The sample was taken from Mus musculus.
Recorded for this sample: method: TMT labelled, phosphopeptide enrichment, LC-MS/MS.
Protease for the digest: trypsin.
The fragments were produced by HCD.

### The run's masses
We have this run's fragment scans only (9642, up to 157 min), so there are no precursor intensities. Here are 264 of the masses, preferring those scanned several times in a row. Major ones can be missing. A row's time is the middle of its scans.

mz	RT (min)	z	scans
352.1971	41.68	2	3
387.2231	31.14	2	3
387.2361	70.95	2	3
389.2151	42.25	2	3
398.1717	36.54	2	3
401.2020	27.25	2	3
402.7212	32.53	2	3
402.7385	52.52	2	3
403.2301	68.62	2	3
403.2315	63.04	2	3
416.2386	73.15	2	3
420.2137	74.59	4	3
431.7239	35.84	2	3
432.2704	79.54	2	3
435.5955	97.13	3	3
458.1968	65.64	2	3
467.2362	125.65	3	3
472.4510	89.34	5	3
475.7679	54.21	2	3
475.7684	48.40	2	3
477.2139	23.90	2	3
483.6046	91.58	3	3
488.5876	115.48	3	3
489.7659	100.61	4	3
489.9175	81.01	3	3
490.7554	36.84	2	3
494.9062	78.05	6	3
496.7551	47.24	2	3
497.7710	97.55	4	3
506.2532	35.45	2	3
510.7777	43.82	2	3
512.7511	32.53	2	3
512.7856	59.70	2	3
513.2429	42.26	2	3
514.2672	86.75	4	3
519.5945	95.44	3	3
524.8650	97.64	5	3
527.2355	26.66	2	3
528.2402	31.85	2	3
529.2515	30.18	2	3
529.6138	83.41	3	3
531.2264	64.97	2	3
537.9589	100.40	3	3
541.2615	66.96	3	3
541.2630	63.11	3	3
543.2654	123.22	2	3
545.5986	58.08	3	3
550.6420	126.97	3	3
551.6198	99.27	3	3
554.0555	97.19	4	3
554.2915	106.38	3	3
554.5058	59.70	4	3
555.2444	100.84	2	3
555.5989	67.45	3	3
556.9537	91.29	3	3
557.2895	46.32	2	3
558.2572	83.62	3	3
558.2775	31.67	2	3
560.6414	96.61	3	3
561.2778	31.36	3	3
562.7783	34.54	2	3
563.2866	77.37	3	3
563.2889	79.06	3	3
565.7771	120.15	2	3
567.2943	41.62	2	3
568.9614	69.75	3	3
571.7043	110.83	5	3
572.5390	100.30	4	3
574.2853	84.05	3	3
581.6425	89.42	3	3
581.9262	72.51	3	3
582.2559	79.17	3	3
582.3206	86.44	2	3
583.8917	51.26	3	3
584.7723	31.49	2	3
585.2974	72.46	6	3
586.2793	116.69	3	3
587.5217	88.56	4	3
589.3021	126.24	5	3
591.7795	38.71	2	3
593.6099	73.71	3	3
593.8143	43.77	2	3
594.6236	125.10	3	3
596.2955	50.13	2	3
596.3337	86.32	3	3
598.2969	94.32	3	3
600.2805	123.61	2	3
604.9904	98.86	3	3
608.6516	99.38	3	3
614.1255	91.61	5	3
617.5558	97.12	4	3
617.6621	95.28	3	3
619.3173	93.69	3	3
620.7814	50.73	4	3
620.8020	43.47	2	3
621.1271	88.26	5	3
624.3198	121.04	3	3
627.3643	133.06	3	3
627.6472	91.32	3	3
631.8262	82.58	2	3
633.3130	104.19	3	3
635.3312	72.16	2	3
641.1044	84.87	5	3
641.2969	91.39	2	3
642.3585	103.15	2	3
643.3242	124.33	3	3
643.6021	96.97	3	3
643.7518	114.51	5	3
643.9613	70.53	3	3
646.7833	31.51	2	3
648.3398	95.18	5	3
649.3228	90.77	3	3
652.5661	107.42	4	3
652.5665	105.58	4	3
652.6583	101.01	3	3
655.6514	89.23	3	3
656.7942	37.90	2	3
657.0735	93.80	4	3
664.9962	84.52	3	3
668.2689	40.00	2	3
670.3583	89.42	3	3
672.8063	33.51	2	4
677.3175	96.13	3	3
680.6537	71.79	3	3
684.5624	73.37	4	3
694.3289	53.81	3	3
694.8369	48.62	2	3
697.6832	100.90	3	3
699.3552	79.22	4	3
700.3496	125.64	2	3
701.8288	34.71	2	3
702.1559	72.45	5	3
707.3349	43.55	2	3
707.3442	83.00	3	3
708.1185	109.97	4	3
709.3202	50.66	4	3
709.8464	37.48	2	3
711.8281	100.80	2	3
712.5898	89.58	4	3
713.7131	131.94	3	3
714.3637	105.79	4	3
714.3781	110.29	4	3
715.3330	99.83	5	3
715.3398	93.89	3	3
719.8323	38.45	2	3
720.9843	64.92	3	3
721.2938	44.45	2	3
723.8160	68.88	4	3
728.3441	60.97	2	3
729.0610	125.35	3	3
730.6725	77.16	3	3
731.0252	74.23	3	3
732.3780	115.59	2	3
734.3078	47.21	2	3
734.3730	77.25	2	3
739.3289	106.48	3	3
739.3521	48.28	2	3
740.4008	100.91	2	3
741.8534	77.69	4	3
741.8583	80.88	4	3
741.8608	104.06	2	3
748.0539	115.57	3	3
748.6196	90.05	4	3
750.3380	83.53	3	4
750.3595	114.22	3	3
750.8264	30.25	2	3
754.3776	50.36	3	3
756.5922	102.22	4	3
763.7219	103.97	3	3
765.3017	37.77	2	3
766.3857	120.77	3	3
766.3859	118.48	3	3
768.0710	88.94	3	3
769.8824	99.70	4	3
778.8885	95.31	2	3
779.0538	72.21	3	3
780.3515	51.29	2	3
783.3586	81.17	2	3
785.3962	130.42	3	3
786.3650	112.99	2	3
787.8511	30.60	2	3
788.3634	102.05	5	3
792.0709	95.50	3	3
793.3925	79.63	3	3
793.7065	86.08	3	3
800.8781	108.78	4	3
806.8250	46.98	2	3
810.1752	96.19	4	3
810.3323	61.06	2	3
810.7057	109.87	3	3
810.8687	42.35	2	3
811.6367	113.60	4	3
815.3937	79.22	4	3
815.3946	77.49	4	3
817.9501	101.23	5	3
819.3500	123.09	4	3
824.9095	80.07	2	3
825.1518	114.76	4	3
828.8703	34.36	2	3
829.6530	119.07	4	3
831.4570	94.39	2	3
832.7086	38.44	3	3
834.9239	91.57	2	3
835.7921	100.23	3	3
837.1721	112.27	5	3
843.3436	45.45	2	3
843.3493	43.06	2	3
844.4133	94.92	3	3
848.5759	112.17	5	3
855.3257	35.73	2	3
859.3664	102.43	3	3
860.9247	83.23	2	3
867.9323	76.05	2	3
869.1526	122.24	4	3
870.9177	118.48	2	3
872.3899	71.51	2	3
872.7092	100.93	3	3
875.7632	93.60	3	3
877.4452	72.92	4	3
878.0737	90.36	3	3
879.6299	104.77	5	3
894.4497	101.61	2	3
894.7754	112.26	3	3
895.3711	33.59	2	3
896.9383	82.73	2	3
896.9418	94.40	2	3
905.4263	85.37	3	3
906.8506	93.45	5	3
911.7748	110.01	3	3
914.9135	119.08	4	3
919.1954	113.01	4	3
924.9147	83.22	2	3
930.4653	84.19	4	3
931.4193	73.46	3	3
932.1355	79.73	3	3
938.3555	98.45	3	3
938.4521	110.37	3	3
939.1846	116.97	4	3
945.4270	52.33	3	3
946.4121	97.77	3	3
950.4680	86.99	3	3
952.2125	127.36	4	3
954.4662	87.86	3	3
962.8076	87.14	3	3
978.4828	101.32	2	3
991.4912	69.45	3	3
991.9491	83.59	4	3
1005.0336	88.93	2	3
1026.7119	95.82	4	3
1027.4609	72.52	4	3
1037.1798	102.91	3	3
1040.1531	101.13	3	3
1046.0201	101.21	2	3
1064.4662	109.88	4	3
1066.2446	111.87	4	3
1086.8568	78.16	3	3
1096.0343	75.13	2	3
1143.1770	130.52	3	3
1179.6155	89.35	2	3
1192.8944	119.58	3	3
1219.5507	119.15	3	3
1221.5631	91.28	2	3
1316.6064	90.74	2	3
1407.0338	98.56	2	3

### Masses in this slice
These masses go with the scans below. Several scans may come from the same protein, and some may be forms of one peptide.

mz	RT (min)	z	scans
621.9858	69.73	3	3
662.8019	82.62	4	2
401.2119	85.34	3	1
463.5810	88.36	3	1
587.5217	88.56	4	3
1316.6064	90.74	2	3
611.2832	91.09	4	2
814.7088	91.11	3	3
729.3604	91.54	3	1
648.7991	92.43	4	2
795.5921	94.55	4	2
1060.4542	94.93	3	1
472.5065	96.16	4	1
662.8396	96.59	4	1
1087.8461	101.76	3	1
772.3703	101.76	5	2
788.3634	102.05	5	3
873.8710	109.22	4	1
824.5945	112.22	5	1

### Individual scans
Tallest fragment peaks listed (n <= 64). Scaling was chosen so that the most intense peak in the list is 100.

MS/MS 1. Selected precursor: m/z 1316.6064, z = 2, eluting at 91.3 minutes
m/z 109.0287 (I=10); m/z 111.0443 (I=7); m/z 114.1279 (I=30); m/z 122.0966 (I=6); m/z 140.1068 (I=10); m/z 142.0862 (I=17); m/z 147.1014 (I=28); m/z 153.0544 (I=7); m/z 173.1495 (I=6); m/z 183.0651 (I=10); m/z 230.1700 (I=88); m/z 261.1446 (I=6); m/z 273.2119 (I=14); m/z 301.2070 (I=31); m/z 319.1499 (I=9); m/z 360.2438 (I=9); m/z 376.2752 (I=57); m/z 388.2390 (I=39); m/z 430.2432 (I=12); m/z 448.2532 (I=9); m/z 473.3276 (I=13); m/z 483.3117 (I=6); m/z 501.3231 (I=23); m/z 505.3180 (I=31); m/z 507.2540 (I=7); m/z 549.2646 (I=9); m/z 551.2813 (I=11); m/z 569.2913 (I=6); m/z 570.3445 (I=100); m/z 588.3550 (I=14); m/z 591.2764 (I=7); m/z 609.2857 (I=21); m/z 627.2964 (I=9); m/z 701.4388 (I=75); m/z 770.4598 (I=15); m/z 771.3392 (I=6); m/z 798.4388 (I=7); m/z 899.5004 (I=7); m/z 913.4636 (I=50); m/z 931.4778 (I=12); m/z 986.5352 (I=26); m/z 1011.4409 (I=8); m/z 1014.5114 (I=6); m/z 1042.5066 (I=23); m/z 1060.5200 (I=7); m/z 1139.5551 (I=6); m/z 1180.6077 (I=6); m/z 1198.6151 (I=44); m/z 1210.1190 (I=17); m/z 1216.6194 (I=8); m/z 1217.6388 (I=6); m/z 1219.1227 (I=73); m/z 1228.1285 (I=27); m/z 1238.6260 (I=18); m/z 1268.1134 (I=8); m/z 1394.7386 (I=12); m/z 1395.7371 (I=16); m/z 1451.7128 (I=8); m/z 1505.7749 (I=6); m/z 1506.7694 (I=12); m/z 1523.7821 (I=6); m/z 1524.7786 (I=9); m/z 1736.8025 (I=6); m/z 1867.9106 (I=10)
Marked peaks:
  376.2752 y1
  505.3180 y2
  701.4388 y4
  301.2070 b1
  388.2390 b2
  501.3231 b3
  1011.4409 b7
  770.4598 y5-H3PO4
  899.5004 y6-H3PO4
  986.5352 y7-H3PO4
  1198.6151 y9-H3PO4
  1394.7386 y11-H3PO4
  1523.7821 y12-H3PO4
  483.3117 b3-H2O
  570.3445 b4-H3PO4
  798.4388 b6-H3PO4
  913.4636 b7-H3PO4
  1042.5066 b8-H3PO4
  1139.5551 b9-H3PO4
  1238.6260 b10-H3PO4
  273.2119 a1
  360.2438 a2
  473.3276 a3
  230.1700 cleaved tag
  1395.7371 y11-H3PO4 13C
  1524.7786 y12-H3PO4 13C
First choice: (+229.16)-ASLS(+79.97)PMDEPVPDSES(+79.97)PVEK(+229.16) (very strong)
From: Microtubule-associated protein 1B (Map1b, P14873)

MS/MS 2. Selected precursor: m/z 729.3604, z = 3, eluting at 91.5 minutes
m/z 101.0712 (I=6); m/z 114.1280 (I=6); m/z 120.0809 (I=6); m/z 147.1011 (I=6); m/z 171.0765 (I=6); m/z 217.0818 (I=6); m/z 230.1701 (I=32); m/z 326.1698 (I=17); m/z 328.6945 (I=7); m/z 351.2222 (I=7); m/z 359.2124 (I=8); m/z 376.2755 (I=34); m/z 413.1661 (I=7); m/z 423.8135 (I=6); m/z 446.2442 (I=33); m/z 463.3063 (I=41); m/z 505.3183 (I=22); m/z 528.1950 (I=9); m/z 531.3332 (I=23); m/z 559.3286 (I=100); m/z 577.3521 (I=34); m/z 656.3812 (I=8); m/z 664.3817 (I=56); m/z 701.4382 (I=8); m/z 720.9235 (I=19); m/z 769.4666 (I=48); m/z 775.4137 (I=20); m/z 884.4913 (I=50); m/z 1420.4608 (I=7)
Marked peaks:
  376.2755 y1
  463.3063 y2
  577.3521 y3
  664.3817 y4
  359.2124 b1
  446.2442 b2
  559.3286 b3
  656.3812 b4
  769.4666 b5
  884.4913 b6
  775.4137 y5-NH3
  531.3332 a3
  326.1698 internal PLD
  101.0712 imm. Q
  230.1701 cleaved tag
First choice: (+229.16)-ESLPLDLS(+79.97)DDQSNSK(+229.16) (very strong)
From: Nuclear valosin-containing protein-like (Nvl, Q9DBY8)

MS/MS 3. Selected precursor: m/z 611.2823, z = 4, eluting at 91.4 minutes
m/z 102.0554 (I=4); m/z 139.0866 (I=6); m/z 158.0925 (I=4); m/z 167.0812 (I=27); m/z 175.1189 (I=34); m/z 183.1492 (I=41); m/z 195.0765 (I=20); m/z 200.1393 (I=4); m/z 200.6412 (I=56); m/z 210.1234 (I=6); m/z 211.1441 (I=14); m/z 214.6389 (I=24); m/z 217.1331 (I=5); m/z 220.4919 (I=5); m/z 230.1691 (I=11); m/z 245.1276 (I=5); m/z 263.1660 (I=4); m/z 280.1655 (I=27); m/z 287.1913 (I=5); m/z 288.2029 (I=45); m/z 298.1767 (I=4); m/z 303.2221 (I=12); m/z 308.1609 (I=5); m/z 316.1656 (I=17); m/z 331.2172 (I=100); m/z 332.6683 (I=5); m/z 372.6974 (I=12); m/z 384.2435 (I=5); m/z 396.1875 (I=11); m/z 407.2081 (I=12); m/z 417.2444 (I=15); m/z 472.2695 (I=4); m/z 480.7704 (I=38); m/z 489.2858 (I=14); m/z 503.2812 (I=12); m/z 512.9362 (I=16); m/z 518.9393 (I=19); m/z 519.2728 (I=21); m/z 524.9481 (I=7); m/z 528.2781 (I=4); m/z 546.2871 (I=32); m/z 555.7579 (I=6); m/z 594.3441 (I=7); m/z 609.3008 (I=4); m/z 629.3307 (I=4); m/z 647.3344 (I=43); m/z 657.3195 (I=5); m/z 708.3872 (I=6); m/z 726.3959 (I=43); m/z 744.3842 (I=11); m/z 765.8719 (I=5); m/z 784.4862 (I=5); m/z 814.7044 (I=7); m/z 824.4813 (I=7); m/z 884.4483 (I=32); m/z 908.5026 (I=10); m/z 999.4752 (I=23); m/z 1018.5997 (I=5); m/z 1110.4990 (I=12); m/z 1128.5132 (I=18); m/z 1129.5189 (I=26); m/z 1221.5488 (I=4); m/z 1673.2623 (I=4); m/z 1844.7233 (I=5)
Marked peaks:
  175.1189 y1
  288.2029 y2
  417.2444 y3
  546.2871 y4
  647.3344 y5
  744.3842 y6
  372.6974 y6(2+)
  331.2172 b1
  726.3959 b5
  158.0925 y1-NH3
  528.2781 y4-H2O
  407.2081 y7-H3PO4(2+)
  884.4483 y8-H3PO4
  999.4752 y9-H3PO4
  1128.5132 y10-H3PO4
  594.3441 b4-H2O
  708.3872 b5-H2O
  908.5026 b7-H3PO4
  303.2221 a1
  814.7044 parent(3+)
  1221.5488 parent(2+)
  183.1492 internal PI-CO
  211.1441 internal PI
  396.1875 internal PPSN
  102.0554 imm. E
  230.1691 cleaved tag
First choice: (+229.16)-TPPSNLS(+79.97)PIEDAS(+79.97)PTEELR (very strong)
From: Protein piccolo (Pclo, Q9QYX7) (or a close relative)

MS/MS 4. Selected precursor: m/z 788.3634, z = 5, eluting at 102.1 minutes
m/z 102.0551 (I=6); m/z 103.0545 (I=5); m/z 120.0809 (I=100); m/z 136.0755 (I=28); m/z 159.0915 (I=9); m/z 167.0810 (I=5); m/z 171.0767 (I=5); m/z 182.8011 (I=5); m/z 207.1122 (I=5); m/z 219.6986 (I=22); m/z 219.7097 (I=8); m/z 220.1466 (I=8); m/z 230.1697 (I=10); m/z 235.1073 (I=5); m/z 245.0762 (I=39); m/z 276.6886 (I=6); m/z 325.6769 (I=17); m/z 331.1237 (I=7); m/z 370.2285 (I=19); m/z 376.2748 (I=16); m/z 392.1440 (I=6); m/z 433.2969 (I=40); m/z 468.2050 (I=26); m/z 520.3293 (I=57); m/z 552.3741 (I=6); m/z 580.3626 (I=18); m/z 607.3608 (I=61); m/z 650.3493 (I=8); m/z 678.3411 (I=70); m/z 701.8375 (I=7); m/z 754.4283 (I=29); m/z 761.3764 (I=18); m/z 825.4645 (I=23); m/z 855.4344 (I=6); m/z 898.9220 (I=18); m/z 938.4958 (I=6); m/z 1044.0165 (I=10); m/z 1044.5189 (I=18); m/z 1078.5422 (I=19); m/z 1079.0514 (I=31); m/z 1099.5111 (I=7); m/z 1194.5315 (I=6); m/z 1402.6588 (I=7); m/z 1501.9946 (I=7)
Marked peaks:
  376.2748 y1
  433.2969 y2
  520.3293 y3
  607.3608 y4
  754.4283 y5
  825.4645 y6
  468.2050 b2
  678.3411 b4
  1194.5315 b9
  1078.5422 y16-H3PO4(2+)
  370.2285 b2-H3PO4
  580.3626 b4-H3PO4
  761.3764 b5-H2O
  650.3493 a4
  207.1122 internal YA-CO
  235.1073 internal YA
  245.0762 internal ED
  331.1237 internal TND
  392.1440 internal DEF
  102.0551 imm. E
  120.0809 imm. F
  136.0755 imm. Y
  230.1697 cleaved tag
  1079.0514 y16-H3PO4(2+) 13C
First choice: (+229.16)-AS(+79.97)PITNDGEDEFVPS(+79.97)DGLDK(+229.16)DEYAFSSGK(+229.16) (moderate); or (+229.16)-AS(+79.97)PITNDGEDEFVPSDGLDK(+229.16)DEY(+79.97)AFSSGK(+229.16) (very weak)
From: DNA topoisomerase 2-beta (Top2b, Q64511)

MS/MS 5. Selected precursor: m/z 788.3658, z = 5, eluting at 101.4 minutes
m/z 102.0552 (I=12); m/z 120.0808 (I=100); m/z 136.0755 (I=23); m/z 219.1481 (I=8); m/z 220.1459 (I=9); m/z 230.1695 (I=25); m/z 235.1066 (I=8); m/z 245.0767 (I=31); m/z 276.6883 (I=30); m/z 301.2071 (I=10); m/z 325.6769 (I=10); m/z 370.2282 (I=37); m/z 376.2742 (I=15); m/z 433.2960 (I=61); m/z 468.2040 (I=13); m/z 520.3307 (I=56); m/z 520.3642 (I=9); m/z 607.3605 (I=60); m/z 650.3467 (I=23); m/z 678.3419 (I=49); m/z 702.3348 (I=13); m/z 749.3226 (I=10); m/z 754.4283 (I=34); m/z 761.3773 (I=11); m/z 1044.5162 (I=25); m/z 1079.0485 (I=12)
Marked peaks:
  376.2742 y1
  433.2960 y2
  520.3307 y3
  607.3605 y4
  754.4283 y5
  301.2071 b1
  468.2040 b2
  678.3419 b4
  370.2282 b2-H3PO4
  761.3773 b5-H2O
  650.3467 a4
  235.1066 internal YA
  245.0767 internal ED
  102.0552 imm. E
  120.0808 imm. F
  136.0755 imm. Y
  230.1695 cleaved tag
First choice: (+229.16)-AS(+79.97)PITNDGEDEFVPS(+79.97)DGLDK(+229.16)DEYAFSSGK(+229.16) (very weak); or (+229.16)-AS(+79.97)PITNDGEDEFVPSDGLDK(+229.16)DEY(+79.97)AFSSGK(+229.16) (very weak); or (+229.16)-AS(+79.97)PIT(+79.97)NDGEDEFVPSDGLDK(+229.16)DEYAFSSGK(+229.16) (very weak)
From: DNA topoisomerase 2-beta (Top2b, Q64511)

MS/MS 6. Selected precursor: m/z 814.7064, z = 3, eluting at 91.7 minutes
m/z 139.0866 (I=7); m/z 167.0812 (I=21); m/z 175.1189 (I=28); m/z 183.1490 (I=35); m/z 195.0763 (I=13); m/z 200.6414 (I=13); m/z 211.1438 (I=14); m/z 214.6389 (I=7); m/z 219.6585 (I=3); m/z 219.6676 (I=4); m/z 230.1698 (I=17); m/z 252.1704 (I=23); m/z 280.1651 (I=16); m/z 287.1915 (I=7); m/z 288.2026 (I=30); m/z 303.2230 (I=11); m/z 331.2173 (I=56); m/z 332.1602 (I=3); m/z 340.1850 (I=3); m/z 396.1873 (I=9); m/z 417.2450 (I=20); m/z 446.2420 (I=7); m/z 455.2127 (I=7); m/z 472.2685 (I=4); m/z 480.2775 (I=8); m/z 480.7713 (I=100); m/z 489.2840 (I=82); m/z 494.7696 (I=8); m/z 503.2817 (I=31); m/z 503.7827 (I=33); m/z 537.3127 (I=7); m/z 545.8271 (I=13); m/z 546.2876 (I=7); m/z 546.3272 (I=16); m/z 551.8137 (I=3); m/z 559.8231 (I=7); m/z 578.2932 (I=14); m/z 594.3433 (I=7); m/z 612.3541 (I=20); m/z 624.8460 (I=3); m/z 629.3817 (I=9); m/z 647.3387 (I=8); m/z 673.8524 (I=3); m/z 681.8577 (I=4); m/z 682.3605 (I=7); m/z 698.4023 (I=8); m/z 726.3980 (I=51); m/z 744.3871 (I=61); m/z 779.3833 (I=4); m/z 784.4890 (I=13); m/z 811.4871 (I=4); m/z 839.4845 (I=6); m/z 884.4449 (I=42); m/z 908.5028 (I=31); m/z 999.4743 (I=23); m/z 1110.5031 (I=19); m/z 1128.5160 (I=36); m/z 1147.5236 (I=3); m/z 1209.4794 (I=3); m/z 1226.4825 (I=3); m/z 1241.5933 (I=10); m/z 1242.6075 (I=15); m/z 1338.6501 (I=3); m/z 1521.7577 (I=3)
The same neutral mass as scan 3, in a different charge state and at about the same time. Recurring here: scan 3's b1, b5, y1, y2, y3, y4, y5 and y6.
Marked peaks:
  175.1189 y1
  288.2026 y2
  417.2450 y3
  546.2876 y4
  647.3387 y5
  744.3871 y6
  1226.4825 y10
  331.2173 b1
  612.3541 b4
  726.3980 b5
  839.4845 b6
  884.4449 y8-H3PO4
  999.4743 y9-H3PO4
  1128.5160 y10-H3PO4
  1241.5933 y11-H3PO4
  1338.6501 y12-H3PO4
  594.3433 b4-H2O
  908.5028 b7-H3PO4
  303.2230 a1
  698.4023 a5
  811.4871 a6
  183.1490 internal PI-CO
  211.1438 internal PI
  340.1850 internal PIE
  396.1873 internal PPSN
  455.2127 internal PIED
  230.1698 cleaved tag
  1242.6075 y11-H3PO4 13C
First choice: (+229.16)-TPPSNLS(+79.97)PIEDAS(+79.97)PTEELR (very strong)
From: Protein piccolo (Pclo, Q9QYX7) (or a close relative)

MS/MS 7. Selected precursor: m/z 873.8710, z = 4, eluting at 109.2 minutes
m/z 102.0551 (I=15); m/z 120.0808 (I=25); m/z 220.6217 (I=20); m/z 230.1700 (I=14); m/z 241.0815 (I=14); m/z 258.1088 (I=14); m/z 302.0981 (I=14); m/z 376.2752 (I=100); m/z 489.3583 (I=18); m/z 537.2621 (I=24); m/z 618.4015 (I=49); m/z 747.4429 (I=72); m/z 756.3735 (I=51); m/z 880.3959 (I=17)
Marked peaks:
  376.2752 y1
  489.3583 y2
  618.4015 y3
  747.4429 y4
  756.3735 b4
  258.1088 internal DAA
  302.0981 internal DDA
  102.0551 imm. E
  120.0808 imm. F
  230.1700 cleaved tag
First choice: (+229.16)-YTFDFS(+79.97)EEEDDDAAAADDSNDLEELK(+229.16) (weak); or (+229.16)-YTFDFSEEEDDDAAAADDS(+79.97)NDLEELK(+229.16) (very weak)
From: DNA topoisomerase 2-beta (Top2b, Q64511), if the peptide is right

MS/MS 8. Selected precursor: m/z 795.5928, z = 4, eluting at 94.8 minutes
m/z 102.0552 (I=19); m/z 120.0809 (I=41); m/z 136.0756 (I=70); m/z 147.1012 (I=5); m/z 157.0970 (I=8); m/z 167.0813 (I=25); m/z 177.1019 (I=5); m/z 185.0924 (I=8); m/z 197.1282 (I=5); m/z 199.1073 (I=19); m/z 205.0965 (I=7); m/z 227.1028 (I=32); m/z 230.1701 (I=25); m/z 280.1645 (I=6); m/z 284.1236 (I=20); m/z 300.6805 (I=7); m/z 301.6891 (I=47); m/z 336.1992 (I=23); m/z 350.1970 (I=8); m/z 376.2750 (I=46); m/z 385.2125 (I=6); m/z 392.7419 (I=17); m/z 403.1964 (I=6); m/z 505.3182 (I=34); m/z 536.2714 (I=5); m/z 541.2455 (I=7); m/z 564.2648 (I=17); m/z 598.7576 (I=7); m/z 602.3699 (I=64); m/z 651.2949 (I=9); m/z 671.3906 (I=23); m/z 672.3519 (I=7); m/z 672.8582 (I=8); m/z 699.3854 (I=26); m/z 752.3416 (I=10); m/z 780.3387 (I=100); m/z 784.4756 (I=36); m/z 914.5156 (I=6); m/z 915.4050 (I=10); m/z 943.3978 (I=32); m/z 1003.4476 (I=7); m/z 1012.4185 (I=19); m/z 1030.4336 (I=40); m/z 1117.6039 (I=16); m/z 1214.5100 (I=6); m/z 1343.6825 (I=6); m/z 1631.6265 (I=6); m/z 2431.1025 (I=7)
Marked peaks:
  376.2750 y1
  505.3182 y2
  602.3699 y3
  301.6891 y3(2+)
  564.2648 b3
  651.2949 b4
  780.3387 b5
  943.3978 b6
  1030.4336 b7
  1214.5100 b9
  671.3906 y4-H3PO4
  752.3416 y4-NH3
  336.1992 y4-H3PO4(2+)
  784.4756 y5-H3PO4
  392.7419 y5-H3PO4(2+)
  1117.6039 y8-H3PO4
  672.3519 y10-H3PO4(2+)
  1012.4185 b7-H2O
  536.2714 a3
  915.4050 a6
  157.0970 internal SP-CO
  167.0813 internal SP-H2O
  177.1019 internal GF-CO
  185.0924 internal SP
  199.1073 internal PE-CO
  205.0965 internal GF
  227.1028 internal PE
  284.1236 internal PEG
  102.0552 imm. E
  120.0809 imm. F
  136.0756 imm. Y
  230.1701 cleaved tag
  672.8582 y10-H3PO4(2+) 13C
First choice: (+229.16)-SSC(+57.02)SEYSPSIES(+79.97)DPEGFEIS(+79.97)PEK(+229.16) (weak); or (+229.16)-SSC(+57.02)SEYSPS(+79.97)IESDPEGFEIS(+79.97)PEK(+229.16) (weak); or (+229.16)-SSC(+57.02)SEYS(+79.97)PSIESDPEGFEIS(+79.97)PEK(+229.16) (very weak)
From: Protein piccolo (Pclo, Q9QYX7)

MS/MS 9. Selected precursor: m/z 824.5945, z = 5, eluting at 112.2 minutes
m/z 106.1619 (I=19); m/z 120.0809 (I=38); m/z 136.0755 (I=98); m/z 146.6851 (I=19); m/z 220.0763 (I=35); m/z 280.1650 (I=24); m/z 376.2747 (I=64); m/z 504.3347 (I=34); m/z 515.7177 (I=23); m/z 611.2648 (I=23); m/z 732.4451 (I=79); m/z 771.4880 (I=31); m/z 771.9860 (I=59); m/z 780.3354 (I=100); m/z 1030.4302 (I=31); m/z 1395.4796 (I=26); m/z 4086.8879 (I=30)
Marked peaks:
  376.2747 y1
  504.3347 y2
  732.4451 y4
  771.4880 y9(2+)
  780.3354 b5
  1030.4302 b7
  120.0809 imm. F
  136.0755 imm. Y
First choice: (+229.16)-SSC(+57.02)SEYSPS(+79.97)IESDPEGFEIS(+79.97)PEK(+229.16)IIEVQK(+229.16) (very weak); or (+229.16)-SSC(+57.02)SEYSPSIES(+79.97)DPEGFEIS(+79.97)PEK(+229.16)IIEVQK(+229.16) (very weak); or (+229.16)-SSC(+57.02)SEYSPS(+79.97)IES(+79.97)DPEGFEISPEK(+229.16)IIEVQK(+229.16) (very weak)
From: Protein piccolo (Pclo, Q9QYX7), if the peptide is right

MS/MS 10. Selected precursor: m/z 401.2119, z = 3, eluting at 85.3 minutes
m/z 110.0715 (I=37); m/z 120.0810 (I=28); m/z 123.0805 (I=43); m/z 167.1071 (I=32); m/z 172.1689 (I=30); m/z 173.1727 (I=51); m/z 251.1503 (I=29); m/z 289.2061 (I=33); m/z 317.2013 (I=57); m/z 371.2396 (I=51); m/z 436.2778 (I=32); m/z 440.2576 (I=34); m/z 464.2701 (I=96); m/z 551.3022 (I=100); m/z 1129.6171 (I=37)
Marked peaks:
  371.2396 y3
  317.2013 b1
  464.2701 b2
  551.3022 b3
  440.2576 y4-H3PO4
  289.2061 a1
  436.2778 a2
  120.0810 imm. F
First choice: (+229.16)-SFSIS(+79.97)PVR (very strong)
From: Protein SON (Son, Q9QX47)

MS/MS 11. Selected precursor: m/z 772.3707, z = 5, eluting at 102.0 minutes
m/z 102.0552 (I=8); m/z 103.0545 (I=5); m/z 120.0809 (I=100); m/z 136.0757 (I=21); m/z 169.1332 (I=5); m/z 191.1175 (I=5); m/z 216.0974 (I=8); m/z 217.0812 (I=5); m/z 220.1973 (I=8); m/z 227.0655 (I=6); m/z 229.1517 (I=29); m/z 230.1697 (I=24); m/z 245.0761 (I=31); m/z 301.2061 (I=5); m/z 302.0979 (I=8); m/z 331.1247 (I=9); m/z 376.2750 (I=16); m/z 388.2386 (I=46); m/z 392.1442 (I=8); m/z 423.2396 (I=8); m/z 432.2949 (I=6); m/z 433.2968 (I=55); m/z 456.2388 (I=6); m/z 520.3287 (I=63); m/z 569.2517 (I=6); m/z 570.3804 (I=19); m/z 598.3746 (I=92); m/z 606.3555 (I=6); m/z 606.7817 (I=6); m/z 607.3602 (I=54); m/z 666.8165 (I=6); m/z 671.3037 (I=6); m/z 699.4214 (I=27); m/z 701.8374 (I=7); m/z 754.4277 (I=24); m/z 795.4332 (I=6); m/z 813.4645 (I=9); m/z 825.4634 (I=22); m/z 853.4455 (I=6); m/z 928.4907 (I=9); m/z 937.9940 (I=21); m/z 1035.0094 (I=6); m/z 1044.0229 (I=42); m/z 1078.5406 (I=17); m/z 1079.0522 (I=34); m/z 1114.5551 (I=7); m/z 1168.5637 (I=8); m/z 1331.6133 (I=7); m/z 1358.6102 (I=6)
Marked peaks:
  376.2750 y1
  433.2968 y2
  520.3287 y3
  607.3602 y4
  754.4277 y5
  825.4634 y6
  795.4332 y10(2+)
  937.9940 y13(2+)
  301.2061 b1
  388.2386 b2
  598.3746 b4
  699.4214 b5
  813.4645 b6
  928.4907 b7
  1114.5551 b9
  1078.5406 y16-H3PO4(2+)
  1168.5637 y17-NH3(2+)
  570.3804 a4
  216.0974 internal TN
  217.0812 internal ED-CO
  227.0655 internal ED-H2O
  245.0761 internal ED
  302.0979 internal DGE
  331.1247 internal TND
  392.1442 internal DEF
  102.0552 imm. E
  120.0809 imm. F
  136.0757 imm. Y
  230.1697 cleaved tag
First choice: (+229.16)-ASPITNDGEDEFVPS(+79.97)DGLDK(+229.16)DEYAFSSGK(+229.16) (very strong)
From: DNA topoisomerase 2-beta (Top2b, Q64511)

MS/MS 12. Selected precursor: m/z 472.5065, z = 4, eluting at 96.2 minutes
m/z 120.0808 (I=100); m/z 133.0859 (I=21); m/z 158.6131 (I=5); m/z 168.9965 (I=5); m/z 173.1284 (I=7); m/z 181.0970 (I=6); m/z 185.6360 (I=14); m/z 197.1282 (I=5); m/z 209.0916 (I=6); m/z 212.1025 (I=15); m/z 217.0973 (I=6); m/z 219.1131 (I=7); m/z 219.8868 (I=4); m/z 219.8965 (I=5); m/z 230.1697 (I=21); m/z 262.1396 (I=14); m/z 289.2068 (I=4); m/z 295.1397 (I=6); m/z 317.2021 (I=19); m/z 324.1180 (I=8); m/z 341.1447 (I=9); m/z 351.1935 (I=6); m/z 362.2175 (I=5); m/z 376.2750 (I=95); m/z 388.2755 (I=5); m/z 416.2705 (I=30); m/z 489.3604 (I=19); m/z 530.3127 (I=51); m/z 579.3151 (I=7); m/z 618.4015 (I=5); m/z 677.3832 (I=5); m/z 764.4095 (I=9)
Marked peaks:
  376.2750 y1
  489.3604 y2
  618.4015 y3
  317.2021 b1
  416.2705 b2
  530.3127 b3
  677.3832 b4
  764.4095 b5
  289.2068 a1
  388.2755 a2
  212.1025 internal PN
  341.1447 internal PNE
  120.0808 imm. F
  230.1697 cleaved tag
First choice: (+229.16)-SVNFSLT(+79.97)PNEIK(+229.16) (strong)
From: Microtubule-associated protein 1B (Map1b, P14873)

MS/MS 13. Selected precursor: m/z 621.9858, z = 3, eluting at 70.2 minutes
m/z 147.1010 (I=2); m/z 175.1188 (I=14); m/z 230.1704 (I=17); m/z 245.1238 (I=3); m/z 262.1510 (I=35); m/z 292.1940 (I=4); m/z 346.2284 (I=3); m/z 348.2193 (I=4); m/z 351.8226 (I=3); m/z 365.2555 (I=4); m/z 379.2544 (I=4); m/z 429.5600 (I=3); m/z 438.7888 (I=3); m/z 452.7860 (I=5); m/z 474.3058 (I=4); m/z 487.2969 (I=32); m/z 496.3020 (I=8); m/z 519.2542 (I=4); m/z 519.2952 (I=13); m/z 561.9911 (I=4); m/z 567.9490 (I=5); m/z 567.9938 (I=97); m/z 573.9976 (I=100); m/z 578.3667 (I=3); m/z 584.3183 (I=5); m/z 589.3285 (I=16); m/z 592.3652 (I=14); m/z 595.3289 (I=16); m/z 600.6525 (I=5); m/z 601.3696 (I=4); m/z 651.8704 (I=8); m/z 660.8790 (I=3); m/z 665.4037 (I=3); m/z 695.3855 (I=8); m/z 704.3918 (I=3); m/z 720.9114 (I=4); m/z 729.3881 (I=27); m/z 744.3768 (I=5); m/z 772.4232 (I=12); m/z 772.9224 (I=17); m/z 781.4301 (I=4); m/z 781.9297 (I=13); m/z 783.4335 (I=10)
Marked peaks:
  175.1188 y1
  262.1510 y2
  519.2542 y4
  729.3881 y6
  744.3768 y10(2+)
  245.1238 y2-NH3
  651.8704 y9-H3PO4(2+)
  695.3855 y10-H3PO4(2+)
  519.2952 b5-H3PO4(2+)
  589.3285 parent-H3PO4(3+)
  600.6525 parent-CH4SO(3+)
  592.3652 internal SK(+229.16)F
  230.1704 cleaved tag
First choice: (+229.16)-M(+15.99)SK(+229.16)FS(+79.97)PIQESR (strong); or (+229.16)-M(+15.99)S(+79.97)K(+229.16)FSPIQESR (very weak)
From: Protein piccolo (Pclo, Q9QYX7)

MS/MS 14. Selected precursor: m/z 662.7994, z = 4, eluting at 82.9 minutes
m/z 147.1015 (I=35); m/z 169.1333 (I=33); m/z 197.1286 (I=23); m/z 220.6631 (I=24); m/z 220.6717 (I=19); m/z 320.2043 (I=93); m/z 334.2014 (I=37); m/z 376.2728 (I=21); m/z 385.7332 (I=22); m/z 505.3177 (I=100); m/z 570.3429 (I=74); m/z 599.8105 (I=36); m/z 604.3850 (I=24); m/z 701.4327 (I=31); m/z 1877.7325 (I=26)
Relative to scan 1, this peptide measures about 15.97 Da heavier. The peaks in common include that scan's y1, y2 and y4.
Marked peaks:
  376.2728 y1
  505.3177 y2
  604.3850 y3
  701.4327 y4
  385.7332 y5-H3PO4(2+)
  599.8105 y9-H3PO4(2+)
  570.3429 b4-H3PO4
  169.1333 internal PV-CO
  197.1286 internal PV
First choice: (+229.16)-ASLS(+79.97)PM(+15.99)DEPVPDSES(+79.97)PVEK(+229.16) (moderate); or (+229.16)-AS(+79.97)LSPM(+15.99)DEPVPDSES(+79.97)PVEK(+229.16) (very weak)
From: Microtubule-associated protein 1B (Map1b, P14873)

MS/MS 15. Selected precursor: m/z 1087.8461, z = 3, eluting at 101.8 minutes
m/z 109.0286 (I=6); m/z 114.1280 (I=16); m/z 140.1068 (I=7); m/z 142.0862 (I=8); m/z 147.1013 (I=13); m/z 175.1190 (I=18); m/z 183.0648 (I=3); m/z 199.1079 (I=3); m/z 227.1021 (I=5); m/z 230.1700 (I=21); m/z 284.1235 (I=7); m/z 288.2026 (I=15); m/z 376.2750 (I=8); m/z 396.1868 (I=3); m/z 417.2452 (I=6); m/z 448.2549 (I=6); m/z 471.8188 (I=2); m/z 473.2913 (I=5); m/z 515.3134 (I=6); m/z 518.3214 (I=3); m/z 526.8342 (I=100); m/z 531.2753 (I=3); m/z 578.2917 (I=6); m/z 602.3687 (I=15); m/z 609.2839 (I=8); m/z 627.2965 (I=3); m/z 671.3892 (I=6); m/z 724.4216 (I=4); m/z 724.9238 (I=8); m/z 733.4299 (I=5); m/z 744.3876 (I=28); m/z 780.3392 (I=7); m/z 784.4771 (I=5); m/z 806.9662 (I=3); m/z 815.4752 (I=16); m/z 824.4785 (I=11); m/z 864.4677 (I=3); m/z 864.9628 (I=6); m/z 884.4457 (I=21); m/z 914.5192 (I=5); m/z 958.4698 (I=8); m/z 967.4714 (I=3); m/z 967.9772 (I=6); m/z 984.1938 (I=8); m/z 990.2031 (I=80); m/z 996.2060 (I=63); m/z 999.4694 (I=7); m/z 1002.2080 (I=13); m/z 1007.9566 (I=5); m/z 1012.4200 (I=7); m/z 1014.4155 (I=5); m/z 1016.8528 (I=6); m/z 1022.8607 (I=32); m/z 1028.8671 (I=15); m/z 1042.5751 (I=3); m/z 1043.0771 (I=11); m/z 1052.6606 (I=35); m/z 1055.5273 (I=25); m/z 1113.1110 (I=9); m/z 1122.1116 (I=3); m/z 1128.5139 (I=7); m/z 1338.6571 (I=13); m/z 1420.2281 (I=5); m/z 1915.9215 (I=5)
Against scan 3, this peptide measures about 819.42 Da heavier. Shared peaks include scan 3's y1, y2, y3 and y6.
Marked peaks:
  175.1190 y1
  288.2026 y2
  417.2452 y3
  744.3876 y6
  515.3134 b2
  884.4457 y8-H3PO4
  999.4694 y9-H3PO4
  1128.5139 y10-H3PO4
  1338.6571 y12-H3PO4
  1052.6606 b5-H3PO4
  526.8342 b5-H3PO4(2+)
  724.4216 b9-H3PO4(2+)
  864.4677 b11-H3PO4(2+)
  396.1868 internal PPSN
  230.1700 cleaved tag
  724.9238 b9-H3PO4(2+) 13C
  864.9628 b11-H3PO4(2+) 13C
First choice: (+229.16)-ERPK(+229.16)T(+79.97)PPSNLS(+79.97)PIEDAS(+79.97)PTEELR (strong)
From: Protein piccolo (Pclo, Q9QYX7)

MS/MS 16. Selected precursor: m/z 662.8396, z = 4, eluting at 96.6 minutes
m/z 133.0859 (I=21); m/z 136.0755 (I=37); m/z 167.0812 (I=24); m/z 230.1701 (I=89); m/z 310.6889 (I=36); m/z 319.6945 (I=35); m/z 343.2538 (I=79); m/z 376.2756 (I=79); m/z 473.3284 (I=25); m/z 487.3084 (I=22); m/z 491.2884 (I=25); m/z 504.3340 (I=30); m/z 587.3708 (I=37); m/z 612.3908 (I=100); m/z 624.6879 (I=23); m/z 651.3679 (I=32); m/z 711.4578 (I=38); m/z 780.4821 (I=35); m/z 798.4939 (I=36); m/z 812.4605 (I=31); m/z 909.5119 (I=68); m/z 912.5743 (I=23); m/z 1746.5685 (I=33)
Marked peaks:
  376.2756 y1
  504.3340 y2
  651.3679 y3
  343.2538 b1
  612.3908 b4
  711.4578 b5
  798.4939 b6
  487.3084 y2-NH3
  587.3708 y3-CH4SO
  780.4821 b6-H2O
  136.0755 imm. Y
  230.1701 cleaved tag
First choice: (+229.16)-LPTAVSLYS(+79.97)PTDEQSVM(+15.99)QK(+229.16) (weak); or (+229.16)-LPTAVSLYSPTDEQS(+79.97)VM(+15.99)QK(+229.16) (very weak); or (+229.16)-LPTAVSLY(+79.97)SPTDEQSVM(+15.99)QK(+229.16) (very weak); or (+229.16)-LPTAVSLYSPT(+79.97)DEQSVM(+15.99)QK(+229.16) (very weak)
From: Protein piccolo (Pclo, Q9QYX7)

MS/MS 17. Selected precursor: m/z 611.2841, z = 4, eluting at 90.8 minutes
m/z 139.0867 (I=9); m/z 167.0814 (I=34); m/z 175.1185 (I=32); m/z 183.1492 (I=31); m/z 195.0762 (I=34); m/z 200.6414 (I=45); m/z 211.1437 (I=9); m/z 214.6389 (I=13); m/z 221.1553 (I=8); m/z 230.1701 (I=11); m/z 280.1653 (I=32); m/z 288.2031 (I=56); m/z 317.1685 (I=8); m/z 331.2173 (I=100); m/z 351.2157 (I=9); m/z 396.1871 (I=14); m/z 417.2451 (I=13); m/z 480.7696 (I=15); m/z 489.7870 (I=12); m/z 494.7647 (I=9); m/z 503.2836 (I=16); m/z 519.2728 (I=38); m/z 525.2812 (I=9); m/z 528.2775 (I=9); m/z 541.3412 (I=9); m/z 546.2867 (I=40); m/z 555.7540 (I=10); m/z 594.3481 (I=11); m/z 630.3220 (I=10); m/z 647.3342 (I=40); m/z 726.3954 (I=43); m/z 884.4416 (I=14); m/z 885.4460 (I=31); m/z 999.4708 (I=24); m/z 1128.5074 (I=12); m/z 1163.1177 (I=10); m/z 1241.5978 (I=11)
The same precursor as scan 3. Recurring here: scan 3's b1, b5, y1, y2, y3, y4 and y5.
Marked peaks:
  175.1185 y1
  288.2031 y2
  417.2451 y3
  546.2867 y4
  647.3342 y5
  331.2173 b1
  726.3954 b5
  528.2775 y4-H2O
  884.4416 y8-H3PO4
  999.4708 y9-H3PO4
  1128.5074 y10-H3PO4
  1241.5978 y11-H3PO4
  594.3481 b4-H2O
  183.1492 internal PI-CO
  211.1437 internal PI
  396.1871 internal PPSN
  230.1701 cleaved tag
First choice: (+229.16)-TPPSNLS(+79.97)PIEDAS(+79.97)PTEELR (very strong)
From: Protein piccolo (Pclo, Q9QYX7) (or a close relative)

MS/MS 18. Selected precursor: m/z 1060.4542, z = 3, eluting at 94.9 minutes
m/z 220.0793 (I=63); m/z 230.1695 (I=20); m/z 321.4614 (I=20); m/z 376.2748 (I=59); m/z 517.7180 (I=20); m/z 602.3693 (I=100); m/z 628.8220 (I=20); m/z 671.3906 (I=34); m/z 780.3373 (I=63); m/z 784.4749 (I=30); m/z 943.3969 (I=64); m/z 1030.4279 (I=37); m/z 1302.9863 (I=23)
Marked peaks:
  376.2748 y1
  602.3693 y3
  780.3373 b5
  943.3969 b6
  1030.4279 b7
  671.3906 y4-H3PO4
  784.4749 y5-H3PO4
  230.1695 cleaved tag
First choice: (+229.16)-SSC(+57.02)SEYSPS(+79.97)IESDPEGFEIS(+79.97)PEK(+229.16) (weak); or (+229.16)-SSC(+57.02)SEYSPSIES(+79.97)DPEGFEIS(+79.97)PEK(+229.16) (very weak)
From: Protein piccolo (Pclo, Q9QYX7)

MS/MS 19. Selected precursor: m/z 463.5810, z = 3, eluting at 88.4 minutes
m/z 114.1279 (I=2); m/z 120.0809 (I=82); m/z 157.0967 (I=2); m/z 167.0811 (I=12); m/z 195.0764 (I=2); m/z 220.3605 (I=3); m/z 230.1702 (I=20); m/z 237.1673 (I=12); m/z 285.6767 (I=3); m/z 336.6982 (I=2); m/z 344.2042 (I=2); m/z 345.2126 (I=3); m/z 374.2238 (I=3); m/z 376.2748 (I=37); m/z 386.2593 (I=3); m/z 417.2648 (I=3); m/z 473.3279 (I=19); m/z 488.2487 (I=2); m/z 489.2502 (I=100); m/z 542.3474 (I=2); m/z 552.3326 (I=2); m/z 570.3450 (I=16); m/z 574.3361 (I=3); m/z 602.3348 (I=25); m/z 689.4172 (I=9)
Marked peaks:
  376.2748 y1
  473.3279 y2
  237.1673 y2(2+)
  374.2238 b2
  489.2502 b3
  602.3348 b4
  542.3474 y3-H3PO4
  689.4172 y4-H3PO4
  345.2126 y4-H3PO4(2+)
  574.3361 a4
  120.0809 imm. F
  230.1702 cleaved tag
First choice: (+229.16)-GSDLFS(+79.97)PK(+229.16) (very strong)
From: Vacuolar protein sorting-associated protein 45 (Vps45, P97390)

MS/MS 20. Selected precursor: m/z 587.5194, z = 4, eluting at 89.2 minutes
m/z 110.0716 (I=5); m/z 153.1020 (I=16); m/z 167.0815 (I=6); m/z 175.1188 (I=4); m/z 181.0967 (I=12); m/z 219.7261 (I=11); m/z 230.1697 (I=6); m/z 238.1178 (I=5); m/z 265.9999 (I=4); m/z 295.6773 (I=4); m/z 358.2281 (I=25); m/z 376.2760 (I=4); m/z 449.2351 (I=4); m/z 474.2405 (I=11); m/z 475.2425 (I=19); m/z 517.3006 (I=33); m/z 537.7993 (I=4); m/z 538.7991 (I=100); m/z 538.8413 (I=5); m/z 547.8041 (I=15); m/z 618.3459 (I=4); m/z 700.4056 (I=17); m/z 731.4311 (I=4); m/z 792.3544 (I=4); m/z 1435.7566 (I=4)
Marked peaks:
  175.1188 y1
  449.2351 y3
  792.3544 y6
  358.2281 b1
  618.3459 b3
  731.4311 b4
  110.0716 imm. H
  230.1697 cleaved tag
First choice: (+229.16)-QPYLLS(+79.97)PAESC(+57.02)PMDHHR (moderate); or (+229.16)-QPYLLSPAES(+79.97)C(+57.02)PMDHHR (very weak)
From: Disks large-associated protein 2 (Dlgap2, Q8BJ42)

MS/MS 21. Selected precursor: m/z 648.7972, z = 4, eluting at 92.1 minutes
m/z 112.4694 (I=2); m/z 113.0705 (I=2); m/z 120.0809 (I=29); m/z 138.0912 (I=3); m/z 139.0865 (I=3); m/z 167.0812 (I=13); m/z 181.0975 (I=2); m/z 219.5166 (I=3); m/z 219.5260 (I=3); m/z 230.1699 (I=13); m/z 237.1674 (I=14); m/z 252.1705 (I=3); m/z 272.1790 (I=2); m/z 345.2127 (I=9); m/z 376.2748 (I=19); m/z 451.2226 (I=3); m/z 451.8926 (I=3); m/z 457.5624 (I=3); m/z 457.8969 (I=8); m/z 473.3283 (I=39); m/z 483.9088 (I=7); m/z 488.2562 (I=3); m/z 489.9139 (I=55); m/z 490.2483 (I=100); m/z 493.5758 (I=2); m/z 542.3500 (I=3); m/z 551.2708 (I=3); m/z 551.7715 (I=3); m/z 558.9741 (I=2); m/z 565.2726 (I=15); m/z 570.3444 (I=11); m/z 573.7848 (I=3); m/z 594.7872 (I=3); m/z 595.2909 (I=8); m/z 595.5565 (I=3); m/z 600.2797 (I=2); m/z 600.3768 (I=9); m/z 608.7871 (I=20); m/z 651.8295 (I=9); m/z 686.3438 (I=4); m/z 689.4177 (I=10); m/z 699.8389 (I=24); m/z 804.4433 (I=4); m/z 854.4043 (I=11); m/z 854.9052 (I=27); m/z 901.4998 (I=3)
Marked peaks:
  376.2748 y1
  473.3283 y2
  237.1674 y2(2+)
  488.2562 b2
  451.2226 b5(2+)
  565.2726 b7(2+)
  608.7871 b8(2+)
  542.3500 y3-H3PO4
  689.4177 y4-H3PO4
  345.2127 y4-H3PO4(2+)
  804.4433 y5-H3PO4
  901.4998 y6-H3PO4
  600.2797 b8-NH3(2+)
  699.8389 b10-H3PO4(2+)
  854.4043 b13-H3PO4(2+)
  120.0809 imm. F
  230.1699 cleaved tag
First choice: (+229.16)-EEC(+57.02)PRPMSIS(+79.97)PPDFS(+79.97)PK(+229.16) (very strong)
From: Microtubule-associated protein 1B (Map1b, P14873)

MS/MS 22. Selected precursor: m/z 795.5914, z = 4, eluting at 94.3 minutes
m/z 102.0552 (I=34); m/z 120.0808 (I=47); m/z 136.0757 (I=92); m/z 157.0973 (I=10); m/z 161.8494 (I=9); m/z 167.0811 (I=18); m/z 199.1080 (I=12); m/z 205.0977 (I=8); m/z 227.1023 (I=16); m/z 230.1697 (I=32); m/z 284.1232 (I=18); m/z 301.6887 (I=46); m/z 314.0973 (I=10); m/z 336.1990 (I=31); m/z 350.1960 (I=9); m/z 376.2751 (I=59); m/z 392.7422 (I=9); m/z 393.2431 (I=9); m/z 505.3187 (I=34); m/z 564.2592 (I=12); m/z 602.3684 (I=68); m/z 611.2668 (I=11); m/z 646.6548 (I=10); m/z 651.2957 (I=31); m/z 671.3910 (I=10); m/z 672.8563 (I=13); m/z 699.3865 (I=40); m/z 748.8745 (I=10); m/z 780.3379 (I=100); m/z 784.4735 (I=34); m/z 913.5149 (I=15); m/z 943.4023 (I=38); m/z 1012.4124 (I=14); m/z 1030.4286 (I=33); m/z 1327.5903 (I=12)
Marked peaks:
  376.2751 y1
  505.3187 y2
  602.3684 y3
  301.6887 y3(2+)
  564.2592 b3
  651.2957 b4
  780.3379 b5
  943.4023 b6
  1030.4286 b7
  1327.5903 b10
  671.3910 y4-H3PO4
  336.1990 y4-H3PO4(2+)
  784.4735 y5-H3PO4
  392.7422 y5-H3PO4(2+)
  913.5149 y6-H3PO4
  1012.4124 b7-H2O
  199.1080 internal PE-CO
  205.0977 internal GF
  227.1023 internal PE
  284.1232 internal PEG
  102.0552 imm. E
  120.0808 imm. F
  136.0757 imm. Y
  230.1697 cleaved tag
First choice: (+229.16)-SSC(+57.02)SEYSPSIES(+79.97)DPEGFEIS(+79.97)PEK(+229.16) (moderate); or (+229.16)-SSC(+57.02)SEYSPS(+79.97)IESDPEGFEIS(+79.97)PEK(+229.16) (very weak)
From: Protein piccolo (Pclo, Q9QYX7)

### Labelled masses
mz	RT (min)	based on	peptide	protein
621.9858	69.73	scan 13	(+229.16)-M(+15.99)SK(+229.16)FS(+79.97)PIQESR (site uncertain)	Pclo
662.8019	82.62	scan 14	(+229.16)-ASLS(+79.97)PM(+15.99)DEPVPDSES(+79.97)PVEK(+229.16) (site uncertain)	Map1b
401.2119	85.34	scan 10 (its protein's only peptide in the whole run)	(+229.16)-SFSIS(+79.97)PVR	Son (rests on one peptide)
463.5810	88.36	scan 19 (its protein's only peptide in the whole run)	(+229.16)-GSDLFS(+79.97)PK(+229.16)	Vps45 (rests on one peptide)
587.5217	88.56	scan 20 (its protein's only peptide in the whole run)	(+229.16)-QPYLLS(+79.97)PAESC(+57.02)PMDHHR (site uncertain)	Dlgap2 (rests on one peptide)
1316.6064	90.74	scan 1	(+229.16)-ASLS(+79.97)PMDEPVPDSES(+79.97)PVEK(+229.16)	Map1b
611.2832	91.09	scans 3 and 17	(+229.16)-TPPSNLS(+79.97)PIEDAS(+79.97)PTEELR	Pclo (or a close relative)
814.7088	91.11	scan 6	(+229.16)-TPPSNLS(+79.97)PIEDAS(+79.97)PTEELR	Pclo (or a close relative)
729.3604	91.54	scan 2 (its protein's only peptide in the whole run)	(+229.16)-ESLPLDLS(+79.97)DDQSNSK(+229.16)	Nvl (rests on one peptide)
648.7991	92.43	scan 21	(+229.16)-EEC(+57.02)PRPMSIS(+79.97)PPDFS(+79.97)PK(+229.16)	Map1b
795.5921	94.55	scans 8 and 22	(+229.16)-SSC(+57.02)SEYSPSIES(+79.97)DPEGFEIS(+79.97)PEK(+229.16) (site uncertain)	Pclo
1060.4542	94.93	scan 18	(+229.16)-SSC(+57.02)SEYSPS(+79.97)IESDPEGFEIS(+79.97)PEK(+229.16) (site uncertain)	Pclo
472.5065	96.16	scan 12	(+229.16)-SVNFSLT(+79.97)PNEIK(+229.16)	Map1b
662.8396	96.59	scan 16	(+229.16)-LPTAVSLYS(+79.97)PTDEQSVM(+15.99)QK(+229.16) (site uncertain)	Pclo
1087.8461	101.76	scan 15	(+229.16)-ERPK(+229.16)T(+79.97)PPSNLS(+79.97)PIEDAS(+79.97)PTEELR	Pclo
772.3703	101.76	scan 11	(+229.16)-ASPITNDGEDEFVPS(+79.97)DGLDK(+229.16)DEYAFSSGK(+229.16)	Top2b
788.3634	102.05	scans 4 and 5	(+229.16)-AS(+79.97)PITNDGEDEFVPS(+79.97)DGLDK(+229.16)DEYAFSSGK(+229.16) (site uncertain)	Top2b
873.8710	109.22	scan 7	(+229.16)-YTFDFS(+79.97)EEEDDDAAAADDSNDLEELK(+229.16) (only a guess)	Top2b, if the peptide is right
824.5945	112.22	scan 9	(+229.16)-SSC(+57.02)SEYSPS(+79.97)IESDPEGFEIS(+79.97)PEK(+229.16)IIEVQK(+229.16) (only a guess)	Pclo, if the peptide is right

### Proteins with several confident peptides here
- Scans 1, 12, 14 and 21: 3 peptides of Microtubule-associated protein 1B (Map1b, P14873). These scans cover residues 1271-1282, 1370-1388 and 1607-1623 of its 2464 residues.
- Scans 3, 6, 8, 13, 15, 16, 17, 18 and 22: 5 peptides of Protein piccolo (Pclo, Q9QYX7). These scans cover residues 1756-1778, 1789-1811, 1821-1839 and 4128-4138 of its 5068 residues. 1 of the peptides could also come from a close relative. Scan 9 may belong here too.